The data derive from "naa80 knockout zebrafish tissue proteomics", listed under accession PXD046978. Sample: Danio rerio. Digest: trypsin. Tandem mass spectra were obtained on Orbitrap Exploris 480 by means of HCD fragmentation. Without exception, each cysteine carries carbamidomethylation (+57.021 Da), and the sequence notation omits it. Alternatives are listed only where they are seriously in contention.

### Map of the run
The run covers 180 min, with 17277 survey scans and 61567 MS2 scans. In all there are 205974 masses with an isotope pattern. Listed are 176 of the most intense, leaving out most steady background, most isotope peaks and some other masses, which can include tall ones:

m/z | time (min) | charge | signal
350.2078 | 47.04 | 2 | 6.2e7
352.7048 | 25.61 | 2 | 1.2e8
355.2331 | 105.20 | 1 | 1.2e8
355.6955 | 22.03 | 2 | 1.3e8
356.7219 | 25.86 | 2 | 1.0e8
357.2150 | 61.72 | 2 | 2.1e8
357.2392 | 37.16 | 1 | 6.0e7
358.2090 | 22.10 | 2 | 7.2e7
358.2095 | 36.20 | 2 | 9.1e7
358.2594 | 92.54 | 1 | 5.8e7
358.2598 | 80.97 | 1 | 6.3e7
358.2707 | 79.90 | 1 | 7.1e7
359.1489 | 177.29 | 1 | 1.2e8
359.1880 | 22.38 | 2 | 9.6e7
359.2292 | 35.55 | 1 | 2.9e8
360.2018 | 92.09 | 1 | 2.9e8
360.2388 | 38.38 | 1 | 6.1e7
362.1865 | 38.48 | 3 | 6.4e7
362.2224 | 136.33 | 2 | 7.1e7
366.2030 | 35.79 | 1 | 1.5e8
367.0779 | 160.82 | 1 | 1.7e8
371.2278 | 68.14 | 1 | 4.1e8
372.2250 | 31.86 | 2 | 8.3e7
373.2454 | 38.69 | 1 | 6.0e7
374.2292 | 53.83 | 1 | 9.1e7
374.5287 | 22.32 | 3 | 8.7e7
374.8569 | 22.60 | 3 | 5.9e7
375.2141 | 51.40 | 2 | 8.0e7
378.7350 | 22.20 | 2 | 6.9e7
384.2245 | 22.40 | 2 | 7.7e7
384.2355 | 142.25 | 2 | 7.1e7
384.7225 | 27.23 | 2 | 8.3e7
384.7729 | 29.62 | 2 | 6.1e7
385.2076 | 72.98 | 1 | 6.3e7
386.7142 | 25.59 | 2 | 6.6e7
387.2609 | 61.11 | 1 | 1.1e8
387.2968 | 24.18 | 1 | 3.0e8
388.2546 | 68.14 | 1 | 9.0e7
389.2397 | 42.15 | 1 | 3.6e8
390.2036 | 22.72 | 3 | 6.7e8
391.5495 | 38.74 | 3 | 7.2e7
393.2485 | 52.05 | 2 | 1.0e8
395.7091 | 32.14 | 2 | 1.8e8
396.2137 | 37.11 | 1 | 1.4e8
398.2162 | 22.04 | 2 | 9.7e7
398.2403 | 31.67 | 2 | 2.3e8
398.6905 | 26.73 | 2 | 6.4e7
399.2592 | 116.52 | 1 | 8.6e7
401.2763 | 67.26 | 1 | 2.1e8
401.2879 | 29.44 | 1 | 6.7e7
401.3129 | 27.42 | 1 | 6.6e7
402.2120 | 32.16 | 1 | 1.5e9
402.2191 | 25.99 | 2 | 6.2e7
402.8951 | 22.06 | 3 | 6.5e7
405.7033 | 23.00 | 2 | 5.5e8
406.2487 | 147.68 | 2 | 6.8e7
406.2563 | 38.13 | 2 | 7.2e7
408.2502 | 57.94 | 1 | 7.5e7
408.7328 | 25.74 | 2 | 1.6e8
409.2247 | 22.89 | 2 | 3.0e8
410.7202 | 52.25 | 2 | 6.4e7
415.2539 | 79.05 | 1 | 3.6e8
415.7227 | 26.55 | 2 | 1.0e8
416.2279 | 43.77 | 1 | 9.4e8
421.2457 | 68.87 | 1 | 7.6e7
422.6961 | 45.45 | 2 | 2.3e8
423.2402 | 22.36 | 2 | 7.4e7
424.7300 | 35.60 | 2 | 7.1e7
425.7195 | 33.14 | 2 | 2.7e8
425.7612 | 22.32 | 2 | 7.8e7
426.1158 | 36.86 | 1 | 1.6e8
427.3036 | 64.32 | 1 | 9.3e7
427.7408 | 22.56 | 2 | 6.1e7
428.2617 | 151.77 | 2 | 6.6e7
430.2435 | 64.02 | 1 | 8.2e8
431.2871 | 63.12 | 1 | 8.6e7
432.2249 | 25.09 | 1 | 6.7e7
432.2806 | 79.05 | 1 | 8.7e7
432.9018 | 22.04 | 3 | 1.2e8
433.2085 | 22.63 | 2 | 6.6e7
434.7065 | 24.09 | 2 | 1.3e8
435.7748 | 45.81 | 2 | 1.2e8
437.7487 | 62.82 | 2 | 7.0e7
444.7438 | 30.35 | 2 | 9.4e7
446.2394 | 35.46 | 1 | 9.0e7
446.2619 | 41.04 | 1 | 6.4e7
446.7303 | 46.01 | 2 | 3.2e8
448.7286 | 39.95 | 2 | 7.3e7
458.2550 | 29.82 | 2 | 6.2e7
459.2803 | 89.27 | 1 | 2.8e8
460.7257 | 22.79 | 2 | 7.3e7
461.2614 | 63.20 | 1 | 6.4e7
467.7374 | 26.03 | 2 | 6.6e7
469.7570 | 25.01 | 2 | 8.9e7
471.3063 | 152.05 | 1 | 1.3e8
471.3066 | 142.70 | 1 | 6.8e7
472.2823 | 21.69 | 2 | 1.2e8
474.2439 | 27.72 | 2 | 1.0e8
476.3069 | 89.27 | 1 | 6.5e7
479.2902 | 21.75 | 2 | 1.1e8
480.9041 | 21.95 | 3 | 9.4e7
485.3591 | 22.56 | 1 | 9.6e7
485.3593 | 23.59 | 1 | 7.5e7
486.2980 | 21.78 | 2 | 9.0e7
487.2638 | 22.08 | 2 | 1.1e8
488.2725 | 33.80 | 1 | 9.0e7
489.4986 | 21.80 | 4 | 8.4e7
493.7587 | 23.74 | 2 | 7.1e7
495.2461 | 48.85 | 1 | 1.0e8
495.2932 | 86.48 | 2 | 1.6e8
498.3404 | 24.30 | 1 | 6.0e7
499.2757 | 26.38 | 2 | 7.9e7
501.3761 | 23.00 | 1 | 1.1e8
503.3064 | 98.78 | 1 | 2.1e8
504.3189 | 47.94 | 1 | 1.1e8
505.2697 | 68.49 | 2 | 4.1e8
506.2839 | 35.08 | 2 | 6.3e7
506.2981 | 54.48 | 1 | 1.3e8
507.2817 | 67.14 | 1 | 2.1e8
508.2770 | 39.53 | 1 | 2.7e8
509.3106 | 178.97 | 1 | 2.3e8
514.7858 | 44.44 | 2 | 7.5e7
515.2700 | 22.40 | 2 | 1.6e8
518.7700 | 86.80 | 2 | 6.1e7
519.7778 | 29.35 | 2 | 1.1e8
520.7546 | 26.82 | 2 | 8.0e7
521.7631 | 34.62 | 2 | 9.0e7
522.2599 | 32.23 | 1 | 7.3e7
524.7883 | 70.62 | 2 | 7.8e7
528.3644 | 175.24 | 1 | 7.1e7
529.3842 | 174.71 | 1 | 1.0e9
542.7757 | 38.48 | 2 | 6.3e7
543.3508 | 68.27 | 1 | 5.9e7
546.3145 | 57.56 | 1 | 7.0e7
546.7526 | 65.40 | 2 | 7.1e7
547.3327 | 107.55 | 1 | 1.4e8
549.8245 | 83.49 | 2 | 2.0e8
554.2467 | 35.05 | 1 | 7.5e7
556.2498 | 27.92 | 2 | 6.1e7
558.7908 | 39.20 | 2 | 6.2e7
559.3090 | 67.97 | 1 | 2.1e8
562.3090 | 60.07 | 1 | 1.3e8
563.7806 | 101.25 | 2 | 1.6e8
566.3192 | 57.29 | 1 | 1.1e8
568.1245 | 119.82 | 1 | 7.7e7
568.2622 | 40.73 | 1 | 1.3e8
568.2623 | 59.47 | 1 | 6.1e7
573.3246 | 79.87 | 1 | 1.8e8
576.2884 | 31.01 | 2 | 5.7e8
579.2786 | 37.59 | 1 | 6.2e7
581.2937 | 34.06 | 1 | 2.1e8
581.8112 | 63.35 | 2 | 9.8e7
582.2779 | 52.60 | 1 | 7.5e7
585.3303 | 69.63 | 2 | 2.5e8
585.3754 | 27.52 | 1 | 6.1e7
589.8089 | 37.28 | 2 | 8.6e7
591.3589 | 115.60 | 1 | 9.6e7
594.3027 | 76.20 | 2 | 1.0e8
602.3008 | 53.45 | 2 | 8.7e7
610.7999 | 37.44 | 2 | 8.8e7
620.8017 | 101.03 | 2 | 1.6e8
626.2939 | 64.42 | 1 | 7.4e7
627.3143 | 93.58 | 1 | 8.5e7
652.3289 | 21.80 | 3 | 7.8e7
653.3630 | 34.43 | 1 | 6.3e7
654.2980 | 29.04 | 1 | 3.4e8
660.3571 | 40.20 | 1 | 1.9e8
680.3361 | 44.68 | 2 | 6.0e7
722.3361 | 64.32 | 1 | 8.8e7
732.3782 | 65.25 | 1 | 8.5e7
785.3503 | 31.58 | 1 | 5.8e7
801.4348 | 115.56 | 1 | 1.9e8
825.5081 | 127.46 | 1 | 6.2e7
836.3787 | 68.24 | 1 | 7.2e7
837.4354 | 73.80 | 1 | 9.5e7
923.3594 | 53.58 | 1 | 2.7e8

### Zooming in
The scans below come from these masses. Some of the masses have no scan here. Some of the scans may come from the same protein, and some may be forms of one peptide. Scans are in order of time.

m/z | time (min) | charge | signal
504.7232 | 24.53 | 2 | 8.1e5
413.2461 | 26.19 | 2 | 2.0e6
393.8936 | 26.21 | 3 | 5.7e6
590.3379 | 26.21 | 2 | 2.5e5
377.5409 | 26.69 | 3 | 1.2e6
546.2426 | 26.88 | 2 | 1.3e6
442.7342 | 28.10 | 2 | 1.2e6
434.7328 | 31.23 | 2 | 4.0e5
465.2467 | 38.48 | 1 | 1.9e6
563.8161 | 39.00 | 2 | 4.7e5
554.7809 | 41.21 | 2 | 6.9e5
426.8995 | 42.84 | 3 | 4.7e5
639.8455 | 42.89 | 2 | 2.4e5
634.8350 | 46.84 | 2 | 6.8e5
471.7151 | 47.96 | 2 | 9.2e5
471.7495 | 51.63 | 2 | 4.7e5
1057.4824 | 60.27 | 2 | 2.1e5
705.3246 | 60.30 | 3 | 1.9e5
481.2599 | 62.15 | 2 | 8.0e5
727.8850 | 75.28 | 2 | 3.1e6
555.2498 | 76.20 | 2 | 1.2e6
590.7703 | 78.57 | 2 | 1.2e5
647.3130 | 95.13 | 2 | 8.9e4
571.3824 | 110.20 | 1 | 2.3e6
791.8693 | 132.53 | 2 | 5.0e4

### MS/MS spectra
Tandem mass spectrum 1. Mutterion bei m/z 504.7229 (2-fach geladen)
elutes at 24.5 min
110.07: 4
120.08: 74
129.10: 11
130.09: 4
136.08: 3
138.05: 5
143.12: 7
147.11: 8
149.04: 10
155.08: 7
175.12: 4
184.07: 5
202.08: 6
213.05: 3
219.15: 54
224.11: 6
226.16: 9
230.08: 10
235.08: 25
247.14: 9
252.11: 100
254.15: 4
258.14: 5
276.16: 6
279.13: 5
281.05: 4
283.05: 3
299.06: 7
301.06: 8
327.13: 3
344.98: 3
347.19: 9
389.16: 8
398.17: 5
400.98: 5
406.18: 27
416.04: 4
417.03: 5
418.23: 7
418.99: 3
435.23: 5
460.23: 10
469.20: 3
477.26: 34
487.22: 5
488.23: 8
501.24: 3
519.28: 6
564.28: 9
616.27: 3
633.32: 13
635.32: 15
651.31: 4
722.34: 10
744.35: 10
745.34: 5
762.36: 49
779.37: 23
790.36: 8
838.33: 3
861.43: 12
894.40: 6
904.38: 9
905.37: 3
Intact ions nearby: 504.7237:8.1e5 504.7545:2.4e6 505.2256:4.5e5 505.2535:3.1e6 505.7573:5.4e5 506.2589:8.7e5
Annotated peaks: 279.13 (y2 +PY) | 435.23 (y3 +R) | 564.28 (y4 +E) | 635.32 (y5 +A) | 722.34 (y6 +S) | 779.37 (y7 +G) | 894.40 (y8 +D) | 230.08 (b2 +ND) | 213.05 (b2-NH3) | 202.08 (a2) | 136.08 (imm(Y))
Possible sequences:
#1 NDGSAERPY, 90%

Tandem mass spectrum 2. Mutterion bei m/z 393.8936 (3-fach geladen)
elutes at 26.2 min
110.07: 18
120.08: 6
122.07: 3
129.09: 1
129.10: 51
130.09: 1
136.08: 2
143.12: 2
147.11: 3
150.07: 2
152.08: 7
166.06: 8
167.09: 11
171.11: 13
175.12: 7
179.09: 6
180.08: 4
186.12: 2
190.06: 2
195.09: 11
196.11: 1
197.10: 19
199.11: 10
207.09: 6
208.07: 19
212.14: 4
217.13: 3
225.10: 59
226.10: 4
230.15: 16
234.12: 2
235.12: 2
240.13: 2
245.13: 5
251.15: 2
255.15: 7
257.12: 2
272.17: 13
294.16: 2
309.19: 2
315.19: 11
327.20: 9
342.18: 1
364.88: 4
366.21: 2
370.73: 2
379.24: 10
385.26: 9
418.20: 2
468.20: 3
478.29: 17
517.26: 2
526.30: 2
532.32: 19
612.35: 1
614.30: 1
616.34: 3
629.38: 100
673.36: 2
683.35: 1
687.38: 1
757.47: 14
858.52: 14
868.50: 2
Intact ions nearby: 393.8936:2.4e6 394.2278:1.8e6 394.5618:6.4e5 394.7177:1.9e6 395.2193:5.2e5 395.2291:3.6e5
Annotated peaks: 175.12 (y1 +R) | 272.17 (y2 +P) | 385.26 (y3 +I) | 532.32 (y4 +F) | 629.38 (y5 +P) | 315.19 (y5²⁺) | 757.47 (y6 +K) | 379.24 (y6²⁺) | 858.52 (y7 +T) | 478.29 (y8²⁺ +P) | 364.88 (y9³⁺ +H) | 225.10 (b2 +SH) | 255.15 (y2-NH3) | 612.35 (y5-NH3) | 370.73 (y6-NH3²⁺) | 207.09 (b2-H2O) | 197.10 (a2) | 294.16 (a3) | 171.11 (int PT-CO) | 199.11 (int PT) | 212.14 (int TK-H2O) | 217.13 (int PF-CO) | 230.15 (int TK) | 235.12 (int HP) | 245.13 (int PF) | 309.19 (int PTK-H2O) | 327.20 (int PTK) | 110.07 (imm(H)) | 120.08 (imm(F))
Possible sequences:
#1 SHPTKPFIPR, 99%

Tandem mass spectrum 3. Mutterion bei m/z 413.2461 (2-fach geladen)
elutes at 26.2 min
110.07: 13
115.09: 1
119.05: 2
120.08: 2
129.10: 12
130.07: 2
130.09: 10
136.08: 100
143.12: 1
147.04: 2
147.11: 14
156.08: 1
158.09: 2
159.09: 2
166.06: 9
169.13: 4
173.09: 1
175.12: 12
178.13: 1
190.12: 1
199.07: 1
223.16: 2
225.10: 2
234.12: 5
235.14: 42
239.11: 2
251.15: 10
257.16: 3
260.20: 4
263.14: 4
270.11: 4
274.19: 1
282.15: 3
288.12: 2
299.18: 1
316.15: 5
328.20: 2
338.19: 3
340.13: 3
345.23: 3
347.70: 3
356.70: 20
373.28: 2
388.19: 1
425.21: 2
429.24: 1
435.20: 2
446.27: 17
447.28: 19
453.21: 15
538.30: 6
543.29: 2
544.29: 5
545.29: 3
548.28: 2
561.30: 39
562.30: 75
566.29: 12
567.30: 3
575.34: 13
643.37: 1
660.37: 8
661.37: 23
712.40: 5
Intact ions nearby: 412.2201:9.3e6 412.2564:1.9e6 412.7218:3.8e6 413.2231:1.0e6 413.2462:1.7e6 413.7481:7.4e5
Annotated peaks: 147.11 (y1 +K) | 260.20 (y2 +I) | 373.28 (y3 +I) | 575.34 (y5 +SD) | 712.40 (y6 +H) | 356.70 (y6²⁺) | 251.15 (b2 +IH) | 338.19 (b3 +S) | 453.21 (b4 +D) | 566.29 (b5 +I) | 129.10 (y1-H2O) | 130.09 (y1-NH3) | 347.70 (y6-H2O²⁺) | 435.20 (b4-H2O) | 548.28 (b5-H2O) | 661.37 (b6-H2O) | 223.16 (a2) | 425.21 (a4) | 538.30 (a5) | 316.15 (int SDI) | 340.13 (int HSD) | 110.07 (imm(H))
Possible sequences:
#1 IHSDIIK, 75%
#2 IHSDILK, 25%
These differ only by I and L, which have the same mass.

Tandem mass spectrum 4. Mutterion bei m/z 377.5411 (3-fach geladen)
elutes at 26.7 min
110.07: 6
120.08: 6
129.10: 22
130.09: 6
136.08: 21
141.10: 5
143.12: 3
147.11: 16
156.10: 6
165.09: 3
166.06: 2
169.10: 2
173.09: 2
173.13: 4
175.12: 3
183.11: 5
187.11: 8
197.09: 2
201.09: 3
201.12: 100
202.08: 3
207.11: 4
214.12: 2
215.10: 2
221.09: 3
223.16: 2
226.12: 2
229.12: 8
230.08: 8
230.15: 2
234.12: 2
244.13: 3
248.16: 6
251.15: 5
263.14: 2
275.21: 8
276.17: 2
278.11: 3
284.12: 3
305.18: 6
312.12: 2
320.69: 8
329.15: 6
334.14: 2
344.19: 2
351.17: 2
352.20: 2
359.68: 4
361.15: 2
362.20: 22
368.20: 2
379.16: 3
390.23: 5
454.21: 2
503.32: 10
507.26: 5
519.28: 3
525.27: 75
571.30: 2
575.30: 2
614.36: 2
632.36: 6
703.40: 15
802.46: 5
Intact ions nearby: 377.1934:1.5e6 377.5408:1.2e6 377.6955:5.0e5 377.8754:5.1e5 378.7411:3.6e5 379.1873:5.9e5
Annotated peaks: 147.11 (y1 +K) | 275.21 (y2 +K) | 390.23 (y3 +D) | 503.32 (y4 +L) | 632.36 (y5 +E) | 703.40 (y6 +A) | 352.20 (y6²⁺) | 802.46 (y7 +V) | 214.12 (b2 +VN) | 329.15 (b3 +D) | 129.10 (y1-H2O) | 130.09 (y1-NH3) | 187.11 (y3-NH3²⁺) | 614.36 (y5-H2O) | 197.09 (b2-NH3) | 312.12 (b3-NH3)
Possible sequences:
#1 VNDVAELDKK, 99%

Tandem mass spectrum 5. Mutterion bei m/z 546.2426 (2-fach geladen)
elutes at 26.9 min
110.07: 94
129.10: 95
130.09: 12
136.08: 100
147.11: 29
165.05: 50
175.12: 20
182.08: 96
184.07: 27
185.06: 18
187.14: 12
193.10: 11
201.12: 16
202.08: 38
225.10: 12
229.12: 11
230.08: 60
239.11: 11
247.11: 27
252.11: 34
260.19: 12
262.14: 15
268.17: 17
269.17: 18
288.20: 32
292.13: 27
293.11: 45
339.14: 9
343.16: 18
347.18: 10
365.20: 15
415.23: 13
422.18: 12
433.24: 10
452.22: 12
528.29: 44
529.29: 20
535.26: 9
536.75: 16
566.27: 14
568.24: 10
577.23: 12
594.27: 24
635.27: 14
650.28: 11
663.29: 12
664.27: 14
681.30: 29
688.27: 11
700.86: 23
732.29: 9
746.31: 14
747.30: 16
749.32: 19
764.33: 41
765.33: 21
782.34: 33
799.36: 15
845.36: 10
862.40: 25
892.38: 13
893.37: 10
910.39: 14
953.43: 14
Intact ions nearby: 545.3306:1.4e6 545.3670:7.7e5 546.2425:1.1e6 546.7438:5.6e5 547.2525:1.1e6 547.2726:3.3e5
Annotated peaks: 182.08 (y1 +Y) | 635.27 (y5) | 749.32 (y6 +N) | 862.40 (y7 +L) | 230.08 (b2 +ND) | 343.16 (b3 +L) | 594.27 (b5 +NH) | 681.30 (b6 +S) | 782.34 (b7 +T) | 910.39 (b8 +Q) | 292.13 (y2-H2O) | 293.11 (y2-NH3) | 732.29 (y6-NH3) | 845.36 (y7-NH3) | 577.23 (b5-NH3) | 663.29 (b6-H2O) | 664.27 (b6-NH3) | 764.33 (b7-H2O) | 765.33 (b7-NH3) | 892.38 (b8-H2O) | 893.37 (b8-NH3) | 202.08 (a2) | 566.27 (a5) | 201.12 (int DL-CO) | 225.10 (int HS) | 229.12 (int DL) | 252.11 (int NH) | 339.14 (int NHS) | 365.20 (int LNH) | 110.07 (imm(H)) | 136.08 (imm(Y))
Possible sequences:
#1 NDLNHSTQY, 99%

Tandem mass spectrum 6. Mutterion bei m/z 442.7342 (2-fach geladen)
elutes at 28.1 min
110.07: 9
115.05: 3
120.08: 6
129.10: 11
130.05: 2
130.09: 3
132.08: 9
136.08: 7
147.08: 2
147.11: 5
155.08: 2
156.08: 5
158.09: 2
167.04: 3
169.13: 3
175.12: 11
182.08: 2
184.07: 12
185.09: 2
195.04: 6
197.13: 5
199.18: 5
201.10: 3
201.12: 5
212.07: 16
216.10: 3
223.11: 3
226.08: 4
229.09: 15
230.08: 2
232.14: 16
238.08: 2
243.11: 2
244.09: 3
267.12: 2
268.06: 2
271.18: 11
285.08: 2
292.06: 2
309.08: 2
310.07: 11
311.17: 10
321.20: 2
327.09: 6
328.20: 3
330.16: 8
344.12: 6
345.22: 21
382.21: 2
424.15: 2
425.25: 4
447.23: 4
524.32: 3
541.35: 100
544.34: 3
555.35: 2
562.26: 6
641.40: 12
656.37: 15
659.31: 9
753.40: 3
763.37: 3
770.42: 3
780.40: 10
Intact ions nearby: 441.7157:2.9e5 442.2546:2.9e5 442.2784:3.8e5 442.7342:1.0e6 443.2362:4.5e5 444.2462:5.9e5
Annotated peaks: 175.12 (y1 +R) | 232.14 (y2 +G) | 345.22 (y3 +I) | 541.35 (y5 +PV) | 271.18 (y5²⁺) | 656.37 (y6 +D) | 770.42 (y7 +N) | 229.09 (b2 +NN) | 344.12 (b3 +D) | 158.09 (y1-NH3) | 328.20 (y3-NH3) | 524.32 (y5-NH3) | 753.40 (y7-NH3) | 212.07 (b2-NH3) | 327.09 (b3-NH3) | 424.15 (b4-NH3) | 201.10 (a2) | 169.13 (int PV-CO) | 197.13 (int PV) | 230.08 (int ND)
Possible sequences:
#1 NNDPVIGR, 99%

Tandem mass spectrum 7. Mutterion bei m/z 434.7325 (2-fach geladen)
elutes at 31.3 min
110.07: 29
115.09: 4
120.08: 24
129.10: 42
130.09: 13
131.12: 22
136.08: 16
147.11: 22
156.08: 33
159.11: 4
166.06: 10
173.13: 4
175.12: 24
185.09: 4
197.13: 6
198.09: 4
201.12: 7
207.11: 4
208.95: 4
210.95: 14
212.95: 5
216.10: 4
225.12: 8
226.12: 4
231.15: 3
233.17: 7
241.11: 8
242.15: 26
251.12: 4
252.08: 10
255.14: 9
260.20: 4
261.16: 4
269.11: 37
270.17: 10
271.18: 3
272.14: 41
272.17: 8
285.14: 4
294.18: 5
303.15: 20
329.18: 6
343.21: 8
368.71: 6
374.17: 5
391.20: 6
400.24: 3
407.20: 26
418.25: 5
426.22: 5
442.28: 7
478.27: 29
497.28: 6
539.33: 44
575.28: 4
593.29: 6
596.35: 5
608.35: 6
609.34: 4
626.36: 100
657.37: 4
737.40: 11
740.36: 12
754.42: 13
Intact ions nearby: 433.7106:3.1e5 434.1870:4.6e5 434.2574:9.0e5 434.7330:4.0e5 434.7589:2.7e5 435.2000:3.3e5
Annotated peaks: 147.11 (y1 +K) | 294.18 (y2 +F) | 478.27 (y4 +PS) | 593.29 (y5 +D) | 740.36 (y6 +F) | 391.20 (b3 +KFD) | 575.28 (b5 +PS) | 129.10 (y1-H2O) | 130.09 (y1-NH3) | 374.17 (b3-NH3) | 426.22 (prec-NH3²⁺) | 120.08 (imm(F))
Possible sequences:
#1 KFDPSFK, 98%

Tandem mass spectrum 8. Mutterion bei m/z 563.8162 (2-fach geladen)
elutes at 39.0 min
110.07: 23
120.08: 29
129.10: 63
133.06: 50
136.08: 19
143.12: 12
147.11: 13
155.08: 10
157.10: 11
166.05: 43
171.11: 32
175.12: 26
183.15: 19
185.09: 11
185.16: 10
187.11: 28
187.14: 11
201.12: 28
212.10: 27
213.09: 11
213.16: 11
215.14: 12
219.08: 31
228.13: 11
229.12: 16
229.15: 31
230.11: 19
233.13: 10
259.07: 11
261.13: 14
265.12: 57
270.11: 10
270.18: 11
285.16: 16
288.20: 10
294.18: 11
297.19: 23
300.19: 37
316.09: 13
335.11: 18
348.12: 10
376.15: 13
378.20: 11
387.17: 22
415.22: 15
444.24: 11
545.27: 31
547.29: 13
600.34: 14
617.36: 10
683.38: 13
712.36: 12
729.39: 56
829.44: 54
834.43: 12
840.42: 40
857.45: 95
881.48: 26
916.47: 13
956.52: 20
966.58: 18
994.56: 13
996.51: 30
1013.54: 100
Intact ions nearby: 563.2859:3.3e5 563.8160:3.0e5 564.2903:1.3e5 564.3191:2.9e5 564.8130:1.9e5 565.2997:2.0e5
Annotated peaks: 133.06 (y1 +N) | 444.24 (y4 +PTI) | 600.34 (y5 +R) | 729.39 (y6 +E) | 857.45 (y7 +Q) | 956.52 (y8 +V) | 1013.54 (y9 +G) | 171.11 (b2 +IG) | 270.18 (b3 +V) | 683.38 (b6 +QER) | 881.48 (b8 +PT) | 994.56 (b9 +I) | 228.13 (y2-H2O) | 229.12 (y2-NH3) | 712.36 (y6-NH3) | 840.42 (y7-NH3) | 996.51 (y9-NH3) | 143.12 (a2) | 966.58 (a9)
Possible sequences:
#1 IGVQERPTIN, 99%

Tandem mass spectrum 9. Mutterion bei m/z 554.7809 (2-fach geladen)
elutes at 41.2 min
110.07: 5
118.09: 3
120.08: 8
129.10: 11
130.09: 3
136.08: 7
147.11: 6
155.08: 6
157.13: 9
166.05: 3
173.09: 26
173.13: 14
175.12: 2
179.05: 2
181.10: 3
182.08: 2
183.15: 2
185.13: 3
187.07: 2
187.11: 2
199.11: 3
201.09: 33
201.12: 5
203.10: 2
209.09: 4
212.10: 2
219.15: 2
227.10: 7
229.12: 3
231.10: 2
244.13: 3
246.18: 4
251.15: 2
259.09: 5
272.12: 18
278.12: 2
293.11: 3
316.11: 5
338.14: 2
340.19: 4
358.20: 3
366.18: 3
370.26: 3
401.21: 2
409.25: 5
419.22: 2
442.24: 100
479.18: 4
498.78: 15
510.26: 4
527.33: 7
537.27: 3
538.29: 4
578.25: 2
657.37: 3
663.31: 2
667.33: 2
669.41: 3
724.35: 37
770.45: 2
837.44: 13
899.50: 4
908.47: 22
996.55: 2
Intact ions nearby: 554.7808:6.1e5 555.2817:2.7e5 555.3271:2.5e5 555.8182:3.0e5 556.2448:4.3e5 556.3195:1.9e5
Annotated peaks: 147.11 (y1 +K) | 246.18 (y2 +V) | 409.25 (y3 +Y) | 538.29 (y4 +E) | 667.33 (y5 +E) | 724.35 (y6 +G) | 837.44 (y7 +I) | 419.22 (y7²⁺) | 908.47 (y8 +A) | 201.09 (b2 +AE) | 272.12 (b3 +A) | 129.10 (y1-H2O) | 130.09 (y1-NH3) | 510.26 (y9-H2O²⁺) | 173.09 (a2) | 244.13 (a3) | 316.11 (int GEE) | 479.18 (int GEEY) | 136.08 (imm(Y))
Possible sequences:
#1 AEAIGEEYVK, 99%

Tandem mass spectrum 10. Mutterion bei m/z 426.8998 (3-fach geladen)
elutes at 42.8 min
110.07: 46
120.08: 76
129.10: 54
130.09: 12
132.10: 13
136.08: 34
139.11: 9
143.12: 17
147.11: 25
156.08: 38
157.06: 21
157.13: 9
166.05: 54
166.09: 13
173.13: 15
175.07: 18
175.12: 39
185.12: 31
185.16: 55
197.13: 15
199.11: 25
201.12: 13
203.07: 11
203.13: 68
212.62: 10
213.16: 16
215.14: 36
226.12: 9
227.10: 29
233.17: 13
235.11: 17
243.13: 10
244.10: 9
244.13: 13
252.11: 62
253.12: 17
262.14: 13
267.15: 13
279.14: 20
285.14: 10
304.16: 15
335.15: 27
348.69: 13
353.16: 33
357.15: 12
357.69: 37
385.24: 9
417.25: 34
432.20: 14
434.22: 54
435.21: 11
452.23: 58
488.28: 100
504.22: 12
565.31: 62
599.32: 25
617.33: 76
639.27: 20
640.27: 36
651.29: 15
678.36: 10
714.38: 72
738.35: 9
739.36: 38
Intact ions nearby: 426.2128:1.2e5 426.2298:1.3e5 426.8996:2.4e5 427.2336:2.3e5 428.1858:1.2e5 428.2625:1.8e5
Annotated peaks: 175.12 (y1 +R) | 304.16 (y2 +E) | 417.25 (y3 +L) | 488.28 (y4 +A) | 617.33 (y5 +E) | 714.38 (y6 +P) | 357.69 (y6²⁺) | 252.11 (b2 +NH) | 353.16 (b3 +T) | 452.23 (b4 +V) | 565.31 (b5 +L) | 599.32 (y5-H2O) | 348.69 (y6-H2O²⁺) | 335.15 (b3-H2O) | 434.22 (b4-H2O) | 173.13 (int TV-CO) | 185.16 (int VL-CO) | 199.11 (int PE-CO) | 201.12 (int TV) | 213.16 (int VL) | 215.14 (int LE-CO) | 227.10 (int PE) | 243.13 (int LE) | 110.07 (imm(H))
Possible sequences:
#1 NHTVLPEALER, 99%

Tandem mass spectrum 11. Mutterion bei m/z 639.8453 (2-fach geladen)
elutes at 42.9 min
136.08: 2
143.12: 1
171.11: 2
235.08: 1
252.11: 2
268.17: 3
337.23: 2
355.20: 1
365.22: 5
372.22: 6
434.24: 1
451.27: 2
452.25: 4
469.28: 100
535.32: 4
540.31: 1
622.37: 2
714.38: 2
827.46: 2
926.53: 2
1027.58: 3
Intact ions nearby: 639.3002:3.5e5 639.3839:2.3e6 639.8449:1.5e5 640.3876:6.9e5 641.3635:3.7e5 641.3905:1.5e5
Annotated peaks: 714.38 (y6) | 827.46 (y7 +L) | 926.53 (y8 +V) | 1027.58 (y9 +T) | 252.11 (b2 +NH) | 235.08 (b2-NH3)
Possible sequences:
#1 NHTVLPEALER, 90%

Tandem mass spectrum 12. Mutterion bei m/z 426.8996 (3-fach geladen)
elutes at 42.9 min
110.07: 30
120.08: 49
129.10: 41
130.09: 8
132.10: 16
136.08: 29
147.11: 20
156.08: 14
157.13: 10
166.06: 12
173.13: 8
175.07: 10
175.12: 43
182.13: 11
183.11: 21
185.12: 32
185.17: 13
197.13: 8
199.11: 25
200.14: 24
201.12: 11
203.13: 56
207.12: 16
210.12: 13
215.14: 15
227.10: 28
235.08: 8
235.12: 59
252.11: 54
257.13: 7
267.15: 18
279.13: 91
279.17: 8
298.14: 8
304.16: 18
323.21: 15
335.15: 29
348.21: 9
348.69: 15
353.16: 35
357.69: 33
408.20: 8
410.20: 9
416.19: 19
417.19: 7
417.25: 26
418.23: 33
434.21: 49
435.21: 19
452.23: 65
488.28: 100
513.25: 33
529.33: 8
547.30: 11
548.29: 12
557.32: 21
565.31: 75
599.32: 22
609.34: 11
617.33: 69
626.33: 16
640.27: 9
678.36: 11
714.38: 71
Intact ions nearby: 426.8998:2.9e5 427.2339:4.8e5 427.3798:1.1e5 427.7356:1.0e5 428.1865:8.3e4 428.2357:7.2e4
Same precursor as scan 10 and at about the same time. Recurring here: scan 10's b5, y1, y2, y3, y4, y5, y6 and y6²⁺.
Annotated peaks: 175.12 (y1 +R) | 304.16 (y2 +E) | 417.25 (y3 +L) | 488.28 (y4 +A) | 617.33 (y5 +E) | 714.38 (y6 +P) | 357.69 (y6²⁺) | 252.11 (b2 +NH) | 353.16 (b3 +T) | 452.23 (b4 +V) | 565.31 (b5 +L) | 599.32 (y5-H2O) | 348.69 (y6-H2O²⁺) | 235.08 (b2-NH3) | 335.15 (b3-H2O) | 434.21 (b4-H2O) | 547.30 (b5-H2O) | 548.29 (b5-NH3) | 173.13 (int TV-CO) | 183.11 (int TV-H2O) | 199.11 (int PE-CO) | 201.12 (int TV) | 227.10 (int PE) | 298.14 (int PEA) | 110.07 (imm(H))
Possible sequences:
#1 NHTVLPEALER, 99%

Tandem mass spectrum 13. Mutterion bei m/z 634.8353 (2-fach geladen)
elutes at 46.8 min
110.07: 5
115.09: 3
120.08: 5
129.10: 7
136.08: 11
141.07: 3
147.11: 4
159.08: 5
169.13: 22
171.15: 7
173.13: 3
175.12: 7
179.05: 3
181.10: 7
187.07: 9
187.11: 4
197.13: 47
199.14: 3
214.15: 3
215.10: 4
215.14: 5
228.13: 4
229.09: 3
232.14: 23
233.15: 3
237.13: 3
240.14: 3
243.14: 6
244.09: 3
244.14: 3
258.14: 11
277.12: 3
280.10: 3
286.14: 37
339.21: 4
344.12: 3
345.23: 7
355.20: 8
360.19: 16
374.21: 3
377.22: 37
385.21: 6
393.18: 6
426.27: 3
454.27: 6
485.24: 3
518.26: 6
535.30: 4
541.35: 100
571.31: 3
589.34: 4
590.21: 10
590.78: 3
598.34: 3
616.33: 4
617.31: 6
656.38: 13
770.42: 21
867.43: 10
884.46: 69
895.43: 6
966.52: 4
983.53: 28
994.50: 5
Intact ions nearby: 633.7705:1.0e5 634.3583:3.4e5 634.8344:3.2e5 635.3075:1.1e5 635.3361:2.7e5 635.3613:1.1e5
Against scan 6, this peptide measures about 384.20 Da heavier. The peaks in common include that scan's y1, y2, y3, y5, y6 and y7.
Annotated peaks: 175.12 (y1 +R) | 232.14 (y2 +G) | 345.23 (y3 +I) | 541.35 (y5 +PV) | 656.38 (y6 +D) | 770.42 (y7 +N) | 884.46 (y8 +N) | 983.53 (y9 +V) | 187.07 (b2 +AD) | 286.14 (b3 +V) | 385.21 (b4 +V) | 867.43 (y8-NH3) | 159.08 (a2) | 258.14 (a3) | 169.13 (int PV-CO) | 171.15 (int VV-CO) | 187.11 (int DV-CO) | 197.13 (int PV) | 199.14 (int VV) | 215.10 (int DV) | 229.09 (int NN) | 344.12 (int NND)
Possible sequences:
#1 ADVVNNDPVIGR, 99%

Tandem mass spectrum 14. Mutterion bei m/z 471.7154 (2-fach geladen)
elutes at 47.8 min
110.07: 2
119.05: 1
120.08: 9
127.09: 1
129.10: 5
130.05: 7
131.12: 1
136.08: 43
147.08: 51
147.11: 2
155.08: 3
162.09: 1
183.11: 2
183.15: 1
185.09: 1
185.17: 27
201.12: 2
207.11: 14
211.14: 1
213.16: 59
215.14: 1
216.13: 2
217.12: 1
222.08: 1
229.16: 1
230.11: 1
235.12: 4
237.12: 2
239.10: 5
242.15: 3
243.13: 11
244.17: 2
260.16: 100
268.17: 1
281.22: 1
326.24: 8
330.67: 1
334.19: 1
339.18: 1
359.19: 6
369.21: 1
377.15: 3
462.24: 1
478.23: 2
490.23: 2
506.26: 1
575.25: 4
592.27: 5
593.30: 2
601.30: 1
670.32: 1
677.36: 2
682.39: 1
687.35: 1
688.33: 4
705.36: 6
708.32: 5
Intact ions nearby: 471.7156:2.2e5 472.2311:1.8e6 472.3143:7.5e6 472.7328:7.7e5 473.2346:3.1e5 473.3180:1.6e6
Annotated peaks: 147.11 (y1 +K) | 359.19 (y3 +PD) | 506.26 (y4 +F) | 593.30 (y5 +S) | 708.32 (y6 +D) | 129.10 (y1-H2O) | 207.11 (a2) | 120.08 (imm(F))
Possible sequences:
#1 SFDSFPDK, 80%

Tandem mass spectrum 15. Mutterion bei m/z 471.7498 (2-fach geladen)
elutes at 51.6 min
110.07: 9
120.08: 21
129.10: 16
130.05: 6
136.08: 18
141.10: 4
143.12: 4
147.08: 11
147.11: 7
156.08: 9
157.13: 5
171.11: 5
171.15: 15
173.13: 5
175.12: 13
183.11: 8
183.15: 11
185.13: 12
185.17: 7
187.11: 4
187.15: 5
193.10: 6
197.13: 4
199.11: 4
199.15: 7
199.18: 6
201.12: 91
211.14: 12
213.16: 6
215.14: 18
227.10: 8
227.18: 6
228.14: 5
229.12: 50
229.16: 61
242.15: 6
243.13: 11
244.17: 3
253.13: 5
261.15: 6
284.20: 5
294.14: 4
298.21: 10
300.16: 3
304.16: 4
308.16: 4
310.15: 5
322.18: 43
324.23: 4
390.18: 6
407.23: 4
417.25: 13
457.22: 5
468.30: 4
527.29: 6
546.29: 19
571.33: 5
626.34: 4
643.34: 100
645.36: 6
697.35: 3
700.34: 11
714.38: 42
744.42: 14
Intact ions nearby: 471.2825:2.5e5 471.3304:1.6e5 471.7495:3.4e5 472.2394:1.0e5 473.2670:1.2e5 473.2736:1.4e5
Annotated peaks: 175.12 (y1 +R) | 304.16 (y2 +E) | 417.25 (y3 +I) | 546.29 (y4 +E) | 643.34 (y5 +P) | 322.18 (y5²⁺) | 714.38 (y6 +A) | 229.12 (b2 +DL) | 300.16 (b3 +A) | 697.35 (y6-NH3) | 201.12 (a2) | 157.13 (int LA-CO) | 185.13 (int LA) | 199.11 (int PE-CO) | 215.14 (int EI-CO) | 227.10 (int PE) | 243.13 (int EI)
Possible sequences:
#1 DLAPEIER, 95%

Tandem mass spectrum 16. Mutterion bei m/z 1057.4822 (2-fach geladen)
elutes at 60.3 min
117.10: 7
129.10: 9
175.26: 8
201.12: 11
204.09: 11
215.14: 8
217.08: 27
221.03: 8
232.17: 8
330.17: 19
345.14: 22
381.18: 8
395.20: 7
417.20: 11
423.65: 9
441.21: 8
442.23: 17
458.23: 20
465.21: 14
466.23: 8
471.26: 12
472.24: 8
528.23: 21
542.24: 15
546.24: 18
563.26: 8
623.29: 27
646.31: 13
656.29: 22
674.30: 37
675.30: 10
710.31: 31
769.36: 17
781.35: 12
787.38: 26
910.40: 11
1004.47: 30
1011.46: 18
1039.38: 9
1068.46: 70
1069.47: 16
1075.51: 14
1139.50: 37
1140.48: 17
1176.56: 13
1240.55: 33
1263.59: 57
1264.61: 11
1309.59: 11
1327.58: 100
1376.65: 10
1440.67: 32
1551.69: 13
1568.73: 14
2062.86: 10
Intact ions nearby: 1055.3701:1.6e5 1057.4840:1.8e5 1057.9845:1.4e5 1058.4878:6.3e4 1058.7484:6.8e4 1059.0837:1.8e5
Annotated peaks: 465.21 (y4) | 623.29 (y6 +GT) | 710.31 (y7 +S) | 781.35 (y8 +A) | 910.40 (y9 +E) | 1011.46 (y10 +T) | 1068.46 (y11 +G) | 1139.50 (y12 +A) | 1240.55 (y13 +T) | 1327.58 (y14 +S) | 1440.67 (y15 +I) | 1568.73 (y16 +Q) | 217.08 (b2 +TD) | 330.17 (b3 +L) | 417.20 (b4 +S) | 546.24 (b5 +E) | 674.30 (b6 +Q) | 787.38 (b7 +I) | 129.10 (y1-H2O) | 1075.51 (y12-CH4SO) | 1263.59 (y14-CH4SO) | 1309.59 (y14-H2O) | 1551.69 (y16-NH3) | 528.23 (b5-H2O) | 656.29 (b6-H2O) | 769.36 (b7-H2O) | 646.31 (a6) | 201.12 (int LS) | 345.14 (int SEQ) | 458.23 (int LSEQ)
Possible sequences:
#1 TDLSEQISTAGTEASGTGNM[Oxidation]K, 99%

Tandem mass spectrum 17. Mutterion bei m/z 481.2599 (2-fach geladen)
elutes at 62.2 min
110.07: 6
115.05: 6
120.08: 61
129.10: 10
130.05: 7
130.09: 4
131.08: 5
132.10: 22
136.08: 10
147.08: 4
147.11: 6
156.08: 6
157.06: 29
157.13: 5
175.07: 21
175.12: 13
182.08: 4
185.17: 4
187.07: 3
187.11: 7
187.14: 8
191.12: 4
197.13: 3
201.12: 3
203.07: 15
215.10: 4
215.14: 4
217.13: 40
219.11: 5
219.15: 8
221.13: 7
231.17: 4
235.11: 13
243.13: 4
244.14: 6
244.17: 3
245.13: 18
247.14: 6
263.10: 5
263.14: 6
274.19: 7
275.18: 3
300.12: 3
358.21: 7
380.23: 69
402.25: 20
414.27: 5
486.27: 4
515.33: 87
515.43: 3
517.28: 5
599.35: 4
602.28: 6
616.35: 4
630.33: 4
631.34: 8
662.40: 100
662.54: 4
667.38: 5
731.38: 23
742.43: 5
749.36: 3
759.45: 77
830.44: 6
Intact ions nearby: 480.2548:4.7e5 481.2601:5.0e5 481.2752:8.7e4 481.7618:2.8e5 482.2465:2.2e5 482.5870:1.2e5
Annotated peaks: 175.12 (y1 +R) | 274.19 (y2 +V) | 402.25 (y3 +Q) | 515.33 (y4 +L) | 662.40 (y5 +F) | 759.45 (y6 +P) | 380.23 (y6²⁺) | 203.07 (b2 +SD) | 300.12 (b3 +P) | 742.43 (y6-NH3) | 175.07 (a2) | 217.13 (int PF-CO) | 245.13 (int PF) | 358.21 (int PFL) | 486.27 (int PFLQ) | 120.08 (imm(F))
Possible sequences:
#1 SDPFLQVR, 99%

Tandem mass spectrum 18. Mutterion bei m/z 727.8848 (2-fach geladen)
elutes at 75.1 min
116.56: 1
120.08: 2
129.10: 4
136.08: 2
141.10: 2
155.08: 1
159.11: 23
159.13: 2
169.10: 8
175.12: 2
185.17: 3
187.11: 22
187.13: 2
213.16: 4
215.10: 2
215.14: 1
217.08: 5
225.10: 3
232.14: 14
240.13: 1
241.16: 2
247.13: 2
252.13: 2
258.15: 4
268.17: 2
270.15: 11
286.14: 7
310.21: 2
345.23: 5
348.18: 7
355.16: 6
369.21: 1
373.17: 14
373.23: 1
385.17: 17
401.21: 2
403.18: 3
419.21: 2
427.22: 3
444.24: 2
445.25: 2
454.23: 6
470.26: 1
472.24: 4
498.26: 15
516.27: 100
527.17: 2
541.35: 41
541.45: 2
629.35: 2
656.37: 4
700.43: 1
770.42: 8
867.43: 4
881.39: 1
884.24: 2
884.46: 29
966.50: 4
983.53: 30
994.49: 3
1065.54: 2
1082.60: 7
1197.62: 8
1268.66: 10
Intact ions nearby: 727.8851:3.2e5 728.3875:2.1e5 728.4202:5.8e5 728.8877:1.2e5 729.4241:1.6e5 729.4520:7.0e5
Against scan 13, the neutral mass is about 186.10 Da heavier. The peaks in common include that scan's y1, y2, y3, y5, y6, y7, y8 and y9. Moved by the same mass: that scan's b2 to 373.17 (b4 here), b3 to 472.24 (b5 here).
Annotated peaks: 175.12 (y1 +R) | 232.14 (y2 +G) | 345.23 (y3 +I) | 541.35 (y5 +PV) | 656.37 (y6 +D) | 770.42 (y7 +N) | 884.46 (y8 +N) | 983.53 (y9 +V) | 1082.60 (y10 +V) | 1197.62 (y11 +D) | 1268.66 (y12 +A) | 187.11 (b2 +SV) | 258.15 (b3 +A) | 373.17 (b4 +D) | 472.24 (b5 +V) | 867.43 (y8-NH3) | 966.50 (y9-NH3) | 169.10 (b2-H2O) | 240.13 (b3-H2O) | 355.16 (b4-H2O) | 454.23 (b5-H2O) | 159.11 (a2) | 185.17 (int VI-CO) | 213.16 (int VI) | 215.10 (int DV) | 286.14 (int VAD) | 310.21 (int PVI)
Possible sequences:
#1 SVADVVNNDPVIGR, 99%

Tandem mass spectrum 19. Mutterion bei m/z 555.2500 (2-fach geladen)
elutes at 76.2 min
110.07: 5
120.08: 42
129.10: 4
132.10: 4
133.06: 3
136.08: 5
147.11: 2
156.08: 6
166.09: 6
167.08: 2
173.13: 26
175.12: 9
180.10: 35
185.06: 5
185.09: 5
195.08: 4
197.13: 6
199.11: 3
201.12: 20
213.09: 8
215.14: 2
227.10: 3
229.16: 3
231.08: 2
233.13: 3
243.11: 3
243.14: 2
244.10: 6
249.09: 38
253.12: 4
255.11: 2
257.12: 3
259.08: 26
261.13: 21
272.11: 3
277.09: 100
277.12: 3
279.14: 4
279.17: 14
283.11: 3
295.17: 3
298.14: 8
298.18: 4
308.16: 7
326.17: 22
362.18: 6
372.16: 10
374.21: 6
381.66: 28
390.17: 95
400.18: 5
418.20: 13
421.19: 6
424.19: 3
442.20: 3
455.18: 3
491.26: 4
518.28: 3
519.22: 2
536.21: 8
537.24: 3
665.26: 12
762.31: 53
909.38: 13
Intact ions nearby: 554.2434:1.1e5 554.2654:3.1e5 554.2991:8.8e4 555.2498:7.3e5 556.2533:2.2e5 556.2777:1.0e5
Annotated peaks: 175.12 (y1 +R) | 421.19 (y3 +MD) | 536.21 (y4 +D) | 665.26 (y5 +E) | 762.31 (y6 +P) | 381.66 (y6²⁺) | 909.38 (y7 +F) | 201.12 (b2 +SL) | 173.13 (a2) | 120.08 (imm(F))
Possible sequences:
#1 SLFPEDMDR, 99%

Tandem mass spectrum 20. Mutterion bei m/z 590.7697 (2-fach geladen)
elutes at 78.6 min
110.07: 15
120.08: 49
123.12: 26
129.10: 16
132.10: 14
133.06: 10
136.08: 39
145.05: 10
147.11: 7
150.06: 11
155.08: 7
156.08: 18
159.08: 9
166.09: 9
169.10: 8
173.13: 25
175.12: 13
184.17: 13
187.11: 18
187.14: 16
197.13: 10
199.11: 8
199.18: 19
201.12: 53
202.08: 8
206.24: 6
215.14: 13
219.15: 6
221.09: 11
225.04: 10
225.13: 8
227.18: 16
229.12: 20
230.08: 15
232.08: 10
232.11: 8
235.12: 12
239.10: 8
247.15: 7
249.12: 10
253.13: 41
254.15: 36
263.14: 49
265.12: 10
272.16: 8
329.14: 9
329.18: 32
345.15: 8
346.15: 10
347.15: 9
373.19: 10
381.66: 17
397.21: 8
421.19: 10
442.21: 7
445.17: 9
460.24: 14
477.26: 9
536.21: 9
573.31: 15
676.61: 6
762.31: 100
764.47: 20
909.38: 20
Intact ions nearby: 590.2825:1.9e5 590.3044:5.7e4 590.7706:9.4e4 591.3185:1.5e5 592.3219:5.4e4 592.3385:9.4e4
Compared with scan 19, this peptide measures about 71.04 Da heavier. Shared peaks include scan 19's y1, y3, y4, y6, y6²⁺ and y7. Shifted by that mass: that scan's b2 to 272.16 (b3 here).
Annotated peaks: 175.12 (y1 +R) | 421.19 (y3 +MD) | 536.21 (y4 +D) | 762.31 (y6 +PE) | 381.66 (y6²⁺) | 909.38 (y7 +F) | 159.08 (b2 +AS) | 272.16 (b3 +L) | 254.15 (b3-H2O) | 120.08 (imm(F))
Possible sequences:
#1 ASLFPEDMDR, 99%

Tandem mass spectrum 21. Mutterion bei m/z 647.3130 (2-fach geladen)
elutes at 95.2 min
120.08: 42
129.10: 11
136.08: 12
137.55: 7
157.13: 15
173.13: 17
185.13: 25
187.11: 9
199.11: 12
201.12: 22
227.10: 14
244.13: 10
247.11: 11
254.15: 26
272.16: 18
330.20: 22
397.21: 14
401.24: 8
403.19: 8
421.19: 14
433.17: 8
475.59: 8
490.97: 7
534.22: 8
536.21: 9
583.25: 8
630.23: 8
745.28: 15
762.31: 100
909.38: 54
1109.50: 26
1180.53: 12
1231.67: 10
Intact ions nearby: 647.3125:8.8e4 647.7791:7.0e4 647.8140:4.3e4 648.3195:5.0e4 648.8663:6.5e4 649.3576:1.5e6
Relative to scan 20, this peptide measures about 113.09 Da heavier. Recurring here: that scan's y3, y4, y6 and y7. Shifted by that mass: scan 20's b2 to 272.16 (b3 here).
Annotated peaks: 421.19 (y3 +MDR) | 536.21 (y4 +D) | 762.31 (y6 +PE) | 909.38 (y7 +F) | 1109.50 (y9 +SL) | 1180.53 (y10 +A) | 185.13 (b2 +IA) | 272.16 (b3 +S) | 745.28 (y6-NH3) | 254.15 (b3-H2O) | 157.13 (a2) | 173.13 (int SL-CO) | 199.11 (int PE-CO) | 201.12 (int SL) | 227.10 (int PE) | 120.08 (imm(F))
Possible sequences:
#1 IASLFPEDMDR, 99%

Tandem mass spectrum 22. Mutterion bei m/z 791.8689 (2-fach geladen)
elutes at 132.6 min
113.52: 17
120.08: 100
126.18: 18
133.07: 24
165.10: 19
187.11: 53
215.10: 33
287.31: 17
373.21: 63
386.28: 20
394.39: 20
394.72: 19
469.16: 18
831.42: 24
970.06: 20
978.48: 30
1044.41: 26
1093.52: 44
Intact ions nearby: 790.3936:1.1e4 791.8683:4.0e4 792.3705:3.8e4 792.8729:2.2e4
Annotated peaks: 373.21 (y3 +PEK) | 831.42 (y7) | 978.48 (y8 +F) | 1093.52 (y9 +D) | 215.10 (b2 +DV) | 187.11 (a2) | 120.08 (imm(F))
Possible sequences:
#1 DVFQDFSELEPEK, 90%

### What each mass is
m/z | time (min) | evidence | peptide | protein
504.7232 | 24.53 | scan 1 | NDGSAERPY | slc44a2
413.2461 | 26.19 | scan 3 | IHSDIIK (I or L uncertain) | pygl
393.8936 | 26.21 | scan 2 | SHPTKPFIPR | pygl
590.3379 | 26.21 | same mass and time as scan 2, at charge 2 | SHPTKPFIPR | pygl
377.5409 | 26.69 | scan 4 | VNDVAELDKK | pygl
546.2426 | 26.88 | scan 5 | NDLNHSTQY | ap1g1
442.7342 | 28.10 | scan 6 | NNDPVIGR | pygl
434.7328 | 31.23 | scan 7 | KFDPSFK | slc44a2
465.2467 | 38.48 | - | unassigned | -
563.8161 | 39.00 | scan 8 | IGVQERPTIN | sacs2
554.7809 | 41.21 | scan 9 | AEAIGEEYVK | pygl
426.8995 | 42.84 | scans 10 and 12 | NHTVLPEALER | pygl
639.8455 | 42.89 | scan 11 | NHTVLPEALER | pygl
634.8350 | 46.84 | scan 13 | ADVVNNDPVIGR | pygl
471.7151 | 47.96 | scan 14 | SFDSFPDK (uncertain) | pygl, if the peptide is right
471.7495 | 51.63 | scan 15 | DLAPEIER | a variant or close relative of ap1g1
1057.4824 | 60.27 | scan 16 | TDLSEQISTAGTEASGTGNM[Oxidation]K | pygl
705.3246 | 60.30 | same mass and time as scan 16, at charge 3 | TDLSEQISTAGTEASGTGNM[Oxidation]K | pygl
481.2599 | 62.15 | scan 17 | SDPFLQVR | ap1g1
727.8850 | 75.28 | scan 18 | SVADVVNNDPVIGR | pygl
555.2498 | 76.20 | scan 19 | SLFPEDMDR | pygl
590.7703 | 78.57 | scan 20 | ASLFPEDMDR | pygl
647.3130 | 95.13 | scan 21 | IASLFPEDMDR | pygl
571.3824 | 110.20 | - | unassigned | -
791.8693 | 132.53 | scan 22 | DVFQDFSELEPEK | pygl

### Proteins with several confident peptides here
- Scans 1 and 7: 2 peptides of Choline transporter-like protein 2 (slc44a2, Q7SYC9). These scans cover residues 14-20 and 672-680 of its 697 residues.
- Scans 2, 3, 4, 6, 9, 10, 11, 12, 13, 16, 18, 19, 20, 21 and 22: 13 peptides of Glycogen phosphorylase, liver form isoform X2 (pygl, A0AC58H0W7). These scans cover residues 386-396, 424-434, 468-474, 476-488, 514-523, 602-611, 635-648, 670-690 and 725-734 of its 864 residues. Scan 14 may belong here too.
- Scans 5, 15 and 17: 3 peptides of AP-1 complex subunit gamma (ap1g1, A0AB32TXY2) or of its close relatives.